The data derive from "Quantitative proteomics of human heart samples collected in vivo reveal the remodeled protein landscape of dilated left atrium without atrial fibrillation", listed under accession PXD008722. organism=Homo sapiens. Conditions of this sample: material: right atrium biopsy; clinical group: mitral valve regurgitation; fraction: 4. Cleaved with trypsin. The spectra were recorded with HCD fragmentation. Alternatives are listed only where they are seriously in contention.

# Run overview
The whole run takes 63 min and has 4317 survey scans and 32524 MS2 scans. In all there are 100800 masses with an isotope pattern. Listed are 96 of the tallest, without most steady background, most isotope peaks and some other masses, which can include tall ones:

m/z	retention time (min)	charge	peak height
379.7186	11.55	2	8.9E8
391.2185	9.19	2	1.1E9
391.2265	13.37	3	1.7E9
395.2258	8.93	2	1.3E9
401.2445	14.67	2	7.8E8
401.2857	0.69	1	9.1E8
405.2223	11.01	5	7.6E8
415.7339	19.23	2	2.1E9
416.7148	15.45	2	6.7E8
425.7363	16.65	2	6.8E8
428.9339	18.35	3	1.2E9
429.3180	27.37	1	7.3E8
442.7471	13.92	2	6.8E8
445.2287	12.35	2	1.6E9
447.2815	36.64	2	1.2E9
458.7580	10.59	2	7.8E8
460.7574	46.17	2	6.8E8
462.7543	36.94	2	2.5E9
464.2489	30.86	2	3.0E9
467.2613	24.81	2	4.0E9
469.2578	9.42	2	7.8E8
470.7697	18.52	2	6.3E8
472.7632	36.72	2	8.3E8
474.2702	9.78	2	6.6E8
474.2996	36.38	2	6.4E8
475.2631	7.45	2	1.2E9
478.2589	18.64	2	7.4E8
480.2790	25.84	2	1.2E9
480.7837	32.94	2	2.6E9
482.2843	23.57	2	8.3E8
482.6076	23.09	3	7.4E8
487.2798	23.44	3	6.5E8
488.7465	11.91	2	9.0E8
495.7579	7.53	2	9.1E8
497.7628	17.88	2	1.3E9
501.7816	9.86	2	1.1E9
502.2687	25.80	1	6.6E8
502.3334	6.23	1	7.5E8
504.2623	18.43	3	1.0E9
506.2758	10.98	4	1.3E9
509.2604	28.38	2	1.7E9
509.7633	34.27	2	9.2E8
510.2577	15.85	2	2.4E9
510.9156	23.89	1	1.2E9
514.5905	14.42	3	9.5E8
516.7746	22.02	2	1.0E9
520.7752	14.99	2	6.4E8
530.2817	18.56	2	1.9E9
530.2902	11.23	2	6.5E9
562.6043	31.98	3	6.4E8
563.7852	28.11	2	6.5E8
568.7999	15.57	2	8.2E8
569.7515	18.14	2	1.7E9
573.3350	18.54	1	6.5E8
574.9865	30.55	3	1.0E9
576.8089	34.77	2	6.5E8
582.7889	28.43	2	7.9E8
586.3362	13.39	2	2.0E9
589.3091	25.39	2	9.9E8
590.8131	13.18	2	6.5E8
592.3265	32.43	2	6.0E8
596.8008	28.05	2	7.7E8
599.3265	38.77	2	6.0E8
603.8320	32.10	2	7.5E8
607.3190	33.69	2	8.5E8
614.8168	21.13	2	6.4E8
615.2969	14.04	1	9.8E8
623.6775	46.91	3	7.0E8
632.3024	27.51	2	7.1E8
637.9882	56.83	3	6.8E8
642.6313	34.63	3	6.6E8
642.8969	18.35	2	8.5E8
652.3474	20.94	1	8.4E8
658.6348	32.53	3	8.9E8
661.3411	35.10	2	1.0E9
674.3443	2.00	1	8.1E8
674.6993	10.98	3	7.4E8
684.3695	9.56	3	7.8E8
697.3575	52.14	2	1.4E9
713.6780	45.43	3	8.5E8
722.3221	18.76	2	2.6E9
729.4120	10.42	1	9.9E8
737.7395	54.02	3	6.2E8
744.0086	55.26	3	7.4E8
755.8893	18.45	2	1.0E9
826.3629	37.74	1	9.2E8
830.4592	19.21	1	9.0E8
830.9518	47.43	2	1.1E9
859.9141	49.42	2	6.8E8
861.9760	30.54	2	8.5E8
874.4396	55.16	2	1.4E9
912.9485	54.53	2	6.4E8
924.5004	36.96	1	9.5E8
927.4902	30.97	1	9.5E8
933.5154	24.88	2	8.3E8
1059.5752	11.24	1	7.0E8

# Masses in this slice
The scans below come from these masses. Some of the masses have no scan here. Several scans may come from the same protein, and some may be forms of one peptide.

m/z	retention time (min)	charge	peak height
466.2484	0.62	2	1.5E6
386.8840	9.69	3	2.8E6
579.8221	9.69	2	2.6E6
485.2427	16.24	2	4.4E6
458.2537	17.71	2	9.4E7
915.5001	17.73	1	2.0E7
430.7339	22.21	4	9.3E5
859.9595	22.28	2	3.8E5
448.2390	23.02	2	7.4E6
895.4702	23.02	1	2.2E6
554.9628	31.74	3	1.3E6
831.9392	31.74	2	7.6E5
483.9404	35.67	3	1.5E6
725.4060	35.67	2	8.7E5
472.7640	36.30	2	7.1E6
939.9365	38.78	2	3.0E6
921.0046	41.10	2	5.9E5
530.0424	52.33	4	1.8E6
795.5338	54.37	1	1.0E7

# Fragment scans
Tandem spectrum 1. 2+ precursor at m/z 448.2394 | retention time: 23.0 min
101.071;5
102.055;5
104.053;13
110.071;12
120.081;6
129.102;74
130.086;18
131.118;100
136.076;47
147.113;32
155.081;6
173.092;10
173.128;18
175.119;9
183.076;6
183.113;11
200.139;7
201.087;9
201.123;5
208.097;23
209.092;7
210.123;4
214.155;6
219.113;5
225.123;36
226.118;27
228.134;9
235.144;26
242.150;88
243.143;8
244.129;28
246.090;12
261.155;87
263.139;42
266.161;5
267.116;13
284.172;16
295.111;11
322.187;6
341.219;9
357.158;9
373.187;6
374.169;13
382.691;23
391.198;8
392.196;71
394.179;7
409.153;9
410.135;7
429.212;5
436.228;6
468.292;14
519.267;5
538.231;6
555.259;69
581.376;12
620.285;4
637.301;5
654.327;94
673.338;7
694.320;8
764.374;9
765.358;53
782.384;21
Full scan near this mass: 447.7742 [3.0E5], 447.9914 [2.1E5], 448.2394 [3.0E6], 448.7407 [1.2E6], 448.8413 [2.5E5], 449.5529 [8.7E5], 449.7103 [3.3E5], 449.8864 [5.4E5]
Call: LQVYMNK (99%)
From: Armadillo repeat-containing X-linked protein 2 (ARMCX2, Q7L311)
Assignments:
immonium Q	101.071
immonium M	104.053
y1-18	129.102
y1-17	130.086
immonium Y	136.076
y1	147.113
internal QV-28	200.139
a2	214.155
b2-17	225.123
internal QV	228.134
internal VY-28	235.144
b2	242.150
y2-18	243.143
y2-17	244.129
internal MN	246.090
y2	261.155
internal VY	263.139
internal YM-28	267.116
internal YM	295.111
b3	341.219
internal QVY	391.198
y3	392.196
internal VYM	394.179
internal YMN	409.153
y4-17	538.231
y4	555.259
y5-17	637.301
y5	654.327
y6-17	765.358
y6	782.384

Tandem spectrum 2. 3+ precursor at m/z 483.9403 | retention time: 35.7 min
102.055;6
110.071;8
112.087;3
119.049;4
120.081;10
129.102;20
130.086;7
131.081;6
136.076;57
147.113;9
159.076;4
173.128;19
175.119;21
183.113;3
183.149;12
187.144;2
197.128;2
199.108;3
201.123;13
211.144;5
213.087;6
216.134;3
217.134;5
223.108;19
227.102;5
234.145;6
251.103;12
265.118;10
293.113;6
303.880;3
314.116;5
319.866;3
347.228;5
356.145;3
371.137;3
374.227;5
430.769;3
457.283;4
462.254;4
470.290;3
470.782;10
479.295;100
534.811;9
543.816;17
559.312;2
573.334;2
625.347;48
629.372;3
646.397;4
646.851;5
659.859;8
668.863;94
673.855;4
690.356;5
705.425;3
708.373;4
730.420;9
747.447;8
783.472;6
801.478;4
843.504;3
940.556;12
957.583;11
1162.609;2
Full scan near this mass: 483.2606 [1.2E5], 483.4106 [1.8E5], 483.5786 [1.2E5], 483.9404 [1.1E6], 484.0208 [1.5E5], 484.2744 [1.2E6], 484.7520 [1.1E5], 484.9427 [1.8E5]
Call: ISYEPITTTLRR (99%)
From: Sodium channel protein type 5 subunit alpha (SCN5A, Q14524)
Assignments:
immonium E	102.055
immonium R-17	112.087
immonium Y	136.076
a2	173.128
y1	175.119
b2-18	183.113
internal PI-28	183.149
internal EP-28	199.108
b2	201.123
internal PI	211.144
internal SY-28	223.108
internal EP	227.102
internal SY	251.103
internal YE-28	265.118
internal YE	293.113
y6^2+	374.227
y7^2+	430.769
y8-18^2+	470.290
y8-17^2+	470.782
y8^2+	479.295
y9-18^2+	534.811
y9^2+	543.816
y10^2+	625.347
y5-17	629.372
y5	646.397
y11-18^2+	659.859
y11^2+	668.863
y6-17	730.420
y6	747.447
y7-17	843.504
y8-17	940.556
y8	957.583

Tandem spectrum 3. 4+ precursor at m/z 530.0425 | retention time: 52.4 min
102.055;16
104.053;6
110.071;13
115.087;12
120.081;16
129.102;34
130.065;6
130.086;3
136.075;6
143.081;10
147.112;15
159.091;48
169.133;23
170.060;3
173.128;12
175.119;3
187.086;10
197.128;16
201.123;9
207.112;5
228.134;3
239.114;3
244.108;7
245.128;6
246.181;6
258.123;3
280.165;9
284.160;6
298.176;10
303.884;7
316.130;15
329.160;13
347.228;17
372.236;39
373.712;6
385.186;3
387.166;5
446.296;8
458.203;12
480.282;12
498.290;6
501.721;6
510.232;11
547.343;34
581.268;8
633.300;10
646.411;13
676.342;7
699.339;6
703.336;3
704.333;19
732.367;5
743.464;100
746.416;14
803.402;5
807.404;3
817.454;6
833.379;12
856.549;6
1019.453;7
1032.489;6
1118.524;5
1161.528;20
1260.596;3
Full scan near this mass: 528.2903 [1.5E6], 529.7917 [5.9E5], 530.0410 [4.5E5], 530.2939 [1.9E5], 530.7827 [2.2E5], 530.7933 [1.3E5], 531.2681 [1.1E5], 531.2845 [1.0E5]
Call: AAWEAGKFGNEVIPVTVTVK selected as M+1 (99%)
From: Acetyl-CoA acetyltransferase, mitochondrial (ACAT1, P24752)
Assignments:
immonium E	102.055
a2	115.087
immonium F	120.081
y1-18	129.102
y1-17	130.086
b2	143.081
y1	147.112
immonium W	159.091
internal PV-28	169.133
internal VT-28	173.128
internal PV	197.128
internal VT	201.123
y2	246.181
internal AW	258.123
internal PVT-18	280.165
internal PVT	298.176
internal WE	316.130
b3	329.160
y3	347.228
y7^2+	372.236
internal AWE	387.166
y4	446.296
b4	458.203
internal PVTVT	498.290
y5	547.343
b11^2+	581.268
y6	646.411
y7	743.464
y8	856.549
b10	1032.489
b11	1161.528
b12	1260.596

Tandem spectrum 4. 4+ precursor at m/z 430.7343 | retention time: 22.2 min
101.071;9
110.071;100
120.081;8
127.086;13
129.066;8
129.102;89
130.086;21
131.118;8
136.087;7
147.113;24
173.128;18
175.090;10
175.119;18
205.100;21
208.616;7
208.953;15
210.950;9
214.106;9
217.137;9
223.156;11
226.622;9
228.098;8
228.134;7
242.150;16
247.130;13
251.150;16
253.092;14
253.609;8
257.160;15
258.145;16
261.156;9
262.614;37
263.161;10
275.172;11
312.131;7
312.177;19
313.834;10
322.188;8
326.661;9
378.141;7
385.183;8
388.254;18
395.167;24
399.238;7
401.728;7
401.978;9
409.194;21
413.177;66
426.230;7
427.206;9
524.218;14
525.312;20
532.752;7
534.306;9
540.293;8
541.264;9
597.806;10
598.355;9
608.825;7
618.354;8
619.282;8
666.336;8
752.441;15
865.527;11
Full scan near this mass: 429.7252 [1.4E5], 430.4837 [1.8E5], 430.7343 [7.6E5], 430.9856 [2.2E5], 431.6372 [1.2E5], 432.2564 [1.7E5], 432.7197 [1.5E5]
Call: DHRN[+0.9840]KAMINLHIQK selected as M+1 (90%)
From: CDGSH iron-sulfur domain-containing protein 1 (CISD1, Q9NZ45)
Assignments:
immonium Q	101.071
immonium H	110.071
y1-18	129.102
y1-17	130.086
y1	147.113
b3^2+	205.100
internal LH-28	223.156
internal IN	228.134
internal IQ	242.150
internal LH	251.150
b2	253.092
b4-18^2+	253.609
y2-18	257.160
y2-17	258.145
b4^2+	262.614
y4^2+	263.161
y2	275.172
b5^2+	326.661
y3	388.254
y10^3+	399.238
y13^4+	401.728
y13^4+ 13C	401.978
b3	409.194
parent-17^4+	426.230
b4	524.218
y4	525.312
b9-17^2+	532.752
y9^2+	534.306
b9^2+	541.264
b10^2+	597.806
y10^2+	598.355
b11^2+	666.336
y6	752.441
y7	865.527

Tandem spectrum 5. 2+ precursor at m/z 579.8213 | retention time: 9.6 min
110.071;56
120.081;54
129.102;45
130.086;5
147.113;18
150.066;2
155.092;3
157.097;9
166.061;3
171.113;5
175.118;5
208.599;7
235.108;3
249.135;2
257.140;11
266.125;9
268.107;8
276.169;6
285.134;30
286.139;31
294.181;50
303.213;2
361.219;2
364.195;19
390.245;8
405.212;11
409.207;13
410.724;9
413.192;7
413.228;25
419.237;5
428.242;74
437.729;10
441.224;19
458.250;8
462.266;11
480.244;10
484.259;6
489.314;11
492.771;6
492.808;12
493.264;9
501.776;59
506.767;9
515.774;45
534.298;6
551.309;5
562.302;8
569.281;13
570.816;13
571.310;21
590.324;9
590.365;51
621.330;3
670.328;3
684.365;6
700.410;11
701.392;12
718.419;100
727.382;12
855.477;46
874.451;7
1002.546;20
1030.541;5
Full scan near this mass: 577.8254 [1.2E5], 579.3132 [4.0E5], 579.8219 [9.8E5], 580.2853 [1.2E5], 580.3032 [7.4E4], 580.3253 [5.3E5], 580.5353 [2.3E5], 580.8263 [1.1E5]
Call: GVFHQTVSRK (99%)
From: Collagen alpha-1(VI) chain (COL6A1, P12109)
Assignments:
immonium H	110.071
immonium F	120.081
a2	129.102
y1-17	130.086
y1	147.113
b2	157.097
internal FH-28	257.140
internal HQ	266.125
a3	276.169
internal FH	285.134
y2	303.213
y3	390.245
internal FHQ	413.192
a4	413.228
y7-18^2+	419.237
y7^2+	428.242
b4	441.224
y4	489.314
y8-18^2+	492.771
y8-17^2+	493.264
y8^2+	501.776
b9^2+	506.767
y9^2+	551.309
b5	569.281
parent-18^2+	570.816
parent-17^2+	571.310
y5	590.365
b6	670.328
y6-18	700.410
y6-17	701.392
y6	718.419
y7	855.477
y8	1002.546

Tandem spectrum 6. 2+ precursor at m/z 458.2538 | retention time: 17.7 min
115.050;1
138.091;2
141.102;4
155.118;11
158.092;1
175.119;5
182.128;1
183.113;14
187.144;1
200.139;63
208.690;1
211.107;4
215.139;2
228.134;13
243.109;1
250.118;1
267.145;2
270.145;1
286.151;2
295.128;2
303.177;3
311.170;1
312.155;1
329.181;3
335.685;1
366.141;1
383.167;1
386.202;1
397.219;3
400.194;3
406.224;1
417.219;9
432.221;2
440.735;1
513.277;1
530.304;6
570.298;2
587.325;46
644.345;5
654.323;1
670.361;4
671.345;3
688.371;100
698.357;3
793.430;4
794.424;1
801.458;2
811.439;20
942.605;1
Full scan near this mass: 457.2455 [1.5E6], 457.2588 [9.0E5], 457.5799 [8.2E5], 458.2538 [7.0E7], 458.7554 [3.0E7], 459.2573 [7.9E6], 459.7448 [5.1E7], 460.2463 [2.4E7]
Call: NLTGLNQR (99%)
From: Ubiquinone biosynthesis protein COQ9, mitochondrial (COQ9, O75208)
Assignments:
y1-17	158.092
y1	175.119
internal LT-28	187.144
a2	200.139
b2-17	211.107
internal LT	215.139
b2	228.134
internal NQ	243.109
y2-17	286.151
y2	303.177
b3-18	311.170
b3-17	312.155
b3	329.181
y6-18^2+	335.685
b4	386.202
y3-17	400.194
y3	417.219
y4-17	513.277
y4	530.304
y5-17	570.298
y5	587.325
y6-18	670.361
y6-17	671.345
y6	688.371
y7	801.458

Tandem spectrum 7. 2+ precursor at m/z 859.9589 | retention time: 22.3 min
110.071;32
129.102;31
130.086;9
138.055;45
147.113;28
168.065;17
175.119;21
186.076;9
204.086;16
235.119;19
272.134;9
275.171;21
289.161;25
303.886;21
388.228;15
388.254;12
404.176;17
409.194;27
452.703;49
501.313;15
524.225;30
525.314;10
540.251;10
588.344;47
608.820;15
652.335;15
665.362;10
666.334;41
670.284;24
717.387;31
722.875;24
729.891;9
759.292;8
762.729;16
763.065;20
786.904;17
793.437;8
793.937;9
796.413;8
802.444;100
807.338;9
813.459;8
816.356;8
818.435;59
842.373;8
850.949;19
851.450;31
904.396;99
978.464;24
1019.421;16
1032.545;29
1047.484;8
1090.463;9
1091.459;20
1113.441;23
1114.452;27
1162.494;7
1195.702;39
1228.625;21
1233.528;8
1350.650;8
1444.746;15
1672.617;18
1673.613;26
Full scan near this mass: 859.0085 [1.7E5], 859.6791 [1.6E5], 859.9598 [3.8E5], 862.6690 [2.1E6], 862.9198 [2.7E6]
Call: DHRN[+0.9840]KAMINLHIQK (95%)
From: CDGSH iron-sulfur domain-containing protein 1 (CISD1, Q9NZ45)
Assignments:
immonium H	110.071
y1-18	129.102
y1-17	130.086
y1	147.113
y2	275.171
y3	388.254
b3	409.194
b4	524.225
y4	525.314
b11^2+	666.334
b12^2+	722.875
b13^2+	786.904
y13-17^2+	793.937
y13^2+	802.444
parent-18^2+	850.949
parent-17^2+	851.450
y10	1195.702
b12	1444.746

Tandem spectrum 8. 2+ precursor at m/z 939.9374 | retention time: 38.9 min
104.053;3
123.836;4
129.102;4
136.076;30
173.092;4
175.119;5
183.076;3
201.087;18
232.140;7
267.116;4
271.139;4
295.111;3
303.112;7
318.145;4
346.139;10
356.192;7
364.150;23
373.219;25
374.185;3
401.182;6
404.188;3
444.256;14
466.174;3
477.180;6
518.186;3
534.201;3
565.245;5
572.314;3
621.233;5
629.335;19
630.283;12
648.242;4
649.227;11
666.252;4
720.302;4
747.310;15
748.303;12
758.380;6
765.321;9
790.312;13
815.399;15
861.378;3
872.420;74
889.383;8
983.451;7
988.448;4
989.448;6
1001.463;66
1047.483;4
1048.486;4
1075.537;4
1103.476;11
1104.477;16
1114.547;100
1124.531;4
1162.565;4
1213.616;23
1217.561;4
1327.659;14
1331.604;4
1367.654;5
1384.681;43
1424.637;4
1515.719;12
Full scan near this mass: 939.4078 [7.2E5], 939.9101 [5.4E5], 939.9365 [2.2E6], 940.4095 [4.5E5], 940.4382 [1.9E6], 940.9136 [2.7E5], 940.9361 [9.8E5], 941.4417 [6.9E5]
Call: EAYMGNVLQ[+0.9840]GGEGQAPTR (99%)
From: Acetyl-CoA acetyltransferase, mitochondrial (ACAT1, P24752)
Assignments:
immonium M	104.053
immonium Y	136.076
a2	173.092
y1	175.119
b2-18	183.076
b2	201.087
internal YM-28	267.116
internal GNV	271.139
internal YM	295.111
internal MGN	303.112
b3-18	346.139
y3-17	356.192
b3	364.150
y3	373.219
y4	444.256
internal YMGN	466.174
b4-18	477.180
b5-18	534.201
y5	572.314
y6	629.335
b6-18	648.242
b6-17	649.227
b6	666.252
b7-18	747.310
b7-17	748.303
y7	758.380
b7	765.321
y8	815.399
b8-17	861.378
y9	872.420
y10-18	983.451
y10	1001.463
b11-18	1103.476
y11	1114.547
y12	1213.616
y13	1327.659
y14-17	1367.654
y14	1384.681
y15	1515.719

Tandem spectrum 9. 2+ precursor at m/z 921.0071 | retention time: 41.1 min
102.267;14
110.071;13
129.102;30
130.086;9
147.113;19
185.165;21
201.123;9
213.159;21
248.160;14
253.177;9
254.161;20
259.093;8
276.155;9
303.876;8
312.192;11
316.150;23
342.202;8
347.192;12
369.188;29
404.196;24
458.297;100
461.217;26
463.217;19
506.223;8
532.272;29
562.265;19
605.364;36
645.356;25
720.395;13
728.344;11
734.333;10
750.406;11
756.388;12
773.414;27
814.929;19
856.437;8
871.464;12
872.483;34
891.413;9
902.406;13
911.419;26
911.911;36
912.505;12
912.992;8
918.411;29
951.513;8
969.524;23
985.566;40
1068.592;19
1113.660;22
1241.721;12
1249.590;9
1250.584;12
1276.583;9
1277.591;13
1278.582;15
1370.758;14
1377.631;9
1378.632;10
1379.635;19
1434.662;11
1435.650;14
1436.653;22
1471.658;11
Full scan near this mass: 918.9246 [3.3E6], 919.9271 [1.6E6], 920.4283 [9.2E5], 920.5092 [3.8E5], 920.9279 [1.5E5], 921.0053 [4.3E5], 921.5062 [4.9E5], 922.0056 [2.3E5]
Call: VLEEEQKLVQLGQAEK (99%)
From: Ubiquinone biosynthesis protein COQ9, mitochondrial (COQ9, O75208)
Assignments:
y1-18	129.102
y1-17	130.086
y1	147.113
a2	185.165
b2	213.159
y2	276.155
b3	342.202
y3	347.192
y5	532.272
y6	645.356
b6	728.344
y13^2+	750.406
y7-17	756.388
y7	773.414
y14^2+	814.929
b7	856.437
y15^2+	871.464
y8	872.483
b8-18	951.513
b8	969.524
y9	985.566
b9	1068.592
y10	1113.660
y11	1241.721
y12	1370.758

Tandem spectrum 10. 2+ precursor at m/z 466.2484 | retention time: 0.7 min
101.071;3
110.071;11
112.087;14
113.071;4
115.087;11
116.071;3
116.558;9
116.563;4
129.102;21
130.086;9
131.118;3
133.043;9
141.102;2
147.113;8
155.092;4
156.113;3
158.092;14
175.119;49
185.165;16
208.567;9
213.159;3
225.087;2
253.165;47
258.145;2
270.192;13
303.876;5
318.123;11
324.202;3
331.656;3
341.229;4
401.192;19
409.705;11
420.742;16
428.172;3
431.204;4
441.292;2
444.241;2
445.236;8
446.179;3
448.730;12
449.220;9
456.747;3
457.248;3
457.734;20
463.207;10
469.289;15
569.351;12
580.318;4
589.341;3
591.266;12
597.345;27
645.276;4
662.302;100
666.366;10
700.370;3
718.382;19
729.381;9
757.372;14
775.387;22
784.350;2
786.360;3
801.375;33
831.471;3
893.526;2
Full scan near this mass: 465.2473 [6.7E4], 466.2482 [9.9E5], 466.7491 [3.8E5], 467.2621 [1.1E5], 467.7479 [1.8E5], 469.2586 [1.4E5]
Call: LRAQQC[+57.0215]R (99%)
From: Cholinesterase (BCHE, P06276)
Assignments:
immonium Q	101.071
immonium R-17	112.087
immonium C(cam)	133.043
y1-17	158.092
y1	175.119
b2-17	253.165
b2	270.192
y2-17	318.123
b3-17	324.202
y5^2+	331.656
b3	341.229
y6-17^2+	401.192
y6^2+	409.705
a4	441.292
y3-17	446.179
parent-17^2+	457.734
y3	463.207
b4	469.289
a5	569.351
b5-17	580.318
y4	591.266
b5	597.345
y5-17	645.276
y5	662.302
a6	729.381
b6	757.372
y6-17	801.375

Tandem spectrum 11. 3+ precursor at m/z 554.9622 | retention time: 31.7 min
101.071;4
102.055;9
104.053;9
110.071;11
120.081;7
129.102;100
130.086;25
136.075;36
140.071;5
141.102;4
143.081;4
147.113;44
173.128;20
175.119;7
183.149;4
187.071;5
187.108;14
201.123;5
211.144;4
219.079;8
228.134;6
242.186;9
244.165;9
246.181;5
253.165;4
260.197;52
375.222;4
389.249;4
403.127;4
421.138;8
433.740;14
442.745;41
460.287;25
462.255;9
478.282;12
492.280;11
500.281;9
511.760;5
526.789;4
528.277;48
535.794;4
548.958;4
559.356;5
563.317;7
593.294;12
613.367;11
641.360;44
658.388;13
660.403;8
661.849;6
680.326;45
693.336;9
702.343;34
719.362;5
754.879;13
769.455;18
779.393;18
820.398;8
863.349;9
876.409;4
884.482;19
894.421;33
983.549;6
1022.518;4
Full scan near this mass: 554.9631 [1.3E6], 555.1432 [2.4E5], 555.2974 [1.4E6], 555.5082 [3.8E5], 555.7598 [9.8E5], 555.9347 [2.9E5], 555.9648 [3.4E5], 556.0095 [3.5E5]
Call: LREEIKDVSMSDLK (99%)
From: Exocyst complex component 6B (EXOC6B, Q9Y2D4)
Assignments:
immonium E	102.055
immonium M	104.053
y1-18	129.102
y1-17	130.086
y1	147.113
internal VS	187.108
internal SM	219.079
y2-18	242.186
b2-17	253.165
y2	260.197
y3	375.222
internal SMSD	421.138
b7-18^2+	433.740
b7^2+	442.745
y4	462.255
b8^2+	492.280
a4	500.281
y9^2+	511.760
b9-18^2+	526.789
b4	528.277
b9^2+	535.794
parent-18^3+	548.958
y5	593.294
a5	613.367
b5	641.360
y6	680.326
b12-18^2+	693.336
b12^2+	702.343
b6	769.455
y7	779.393
y8-18	876.409
b7	884.482
y8	894.421
b8	983.549
y9	1022.518

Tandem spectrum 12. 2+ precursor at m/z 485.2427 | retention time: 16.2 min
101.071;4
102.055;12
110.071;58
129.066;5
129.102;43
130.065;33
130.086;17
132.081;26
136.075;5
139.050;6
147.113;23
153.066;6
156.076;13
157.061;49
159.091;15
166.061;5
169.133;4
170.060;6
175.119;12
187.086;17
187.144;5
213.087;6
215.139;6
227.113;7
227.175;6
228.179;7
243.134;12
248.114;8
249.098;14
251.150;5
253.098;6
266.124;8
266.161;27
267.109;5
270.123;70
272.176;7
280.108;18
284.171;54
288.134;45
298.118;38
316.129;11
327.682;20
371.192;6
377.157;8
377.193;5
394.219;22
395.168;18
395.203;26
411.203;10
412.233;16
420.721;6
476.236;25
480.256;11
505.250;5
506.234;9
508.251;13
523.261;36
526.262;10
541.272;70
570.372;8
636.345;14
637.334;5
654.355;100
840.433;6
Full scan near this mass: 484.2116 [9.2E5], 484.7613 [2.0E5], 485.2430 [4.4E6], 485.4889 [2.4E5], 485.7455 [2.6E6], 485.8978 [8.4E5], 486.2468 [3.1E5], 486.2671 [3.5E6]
Call: EWLEQHK (99%)
From: ADP-ribose glycohydrolase MACROD1 (MACROD1, Q9BQ69)
Assignments:
immonium Q	101.071
a1	102.055
immonium H	110.071
y1-18	129.102
y1-17	130.086
y1	147.113
immonium W	159.091
internal LE-28	215.139
internal LE	243.134
internal QH	266.124
y2-18	266.161
y2	284.171
a2	288.134
b2-18	298.118
b2	316.129
y5^2+	327.682
internal LEQ	371.192
internal EQH-18	377.157
y3-18	394.219
internal EQH	395.168
y3-17	395.203
b3-18	411.203
y3	412.233
y6^2+	420.721
parent-18^2+	476.236
internal LEQH	508.251
y4-18	523.261
y4	541.272
y5-18	636.345
y5-17	637.334
y5	654.355
y6	840.433

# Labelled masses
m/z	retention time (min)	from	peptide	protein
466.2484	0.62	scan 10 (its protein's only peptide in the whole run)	LRAQQC[+57.0215]R	BCHE (rests on one peptide)
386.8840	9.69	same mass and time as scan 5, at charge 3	GVFHQTVSRK	COL6A1
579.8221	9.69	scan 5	GVFHQTVSRK	COL6A1
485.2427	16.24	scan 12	EWLEQHK	MACROD1
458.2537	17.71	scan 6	NLTGLNQR	COQ9
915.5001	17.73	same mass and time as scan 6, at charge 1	NLTGLNQR	COQ9
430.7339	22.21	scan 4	DHRN[+0.9840]KAMINLHIQK selected as M+1	CISD1
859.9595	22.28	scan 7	DHRN[+0.9840]KAMINLHIQK	CISD1
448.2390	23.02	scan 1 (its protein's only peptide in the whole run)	LQVYMNK	ARMCX2 (rests on one peptide)
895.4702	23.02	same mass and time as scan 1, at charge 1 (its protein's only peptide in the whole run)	LQVYMNK	ARMCX2 (rests on one peptide)
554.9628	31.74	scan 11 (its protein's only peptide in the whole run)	LREEIKDVSMSDLK	EXOC6B (rests on one peptide)
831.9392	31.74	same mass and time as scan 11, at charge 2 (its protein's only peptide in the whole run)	LREEIKDVSMSDLK	EXOC6B (rests on one peptide)
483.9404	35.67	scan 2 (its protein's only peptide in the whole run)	ISYEPITTTLRR	SCN5A (rests on one peptide)
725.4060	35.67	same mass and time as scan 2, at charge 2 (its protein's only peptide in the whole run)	ISYEPITTTLRR	SCN5A (rests on one peptide)
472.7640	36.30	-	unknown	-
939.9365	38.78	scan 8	EAYMGNVLQ[+0.9840]GGEGQAPTR	ACAT1
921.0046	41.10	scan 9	VLEEEQKLVQLGQAEK	COQ9
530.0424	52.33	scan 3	AAWEAGKFGNEVIPVTVTVK selected as M+1	ACAT1
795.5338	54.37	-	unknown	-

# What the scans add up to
- Scans 3 and 8: 2 peptides of Acetyl-CoA acetyltransferase, mitochondrial (ACAT1, P24752). These scans cover residues 88-105 and 224-243 of its 427 residues.
- Scans 6 and 9: 2 peptides of Ubiquinone biosynthesis protein COQ9, mitochondrial (COQ9, O75208). These scans cover residues 160-175 and 310-317 of its 318 residues.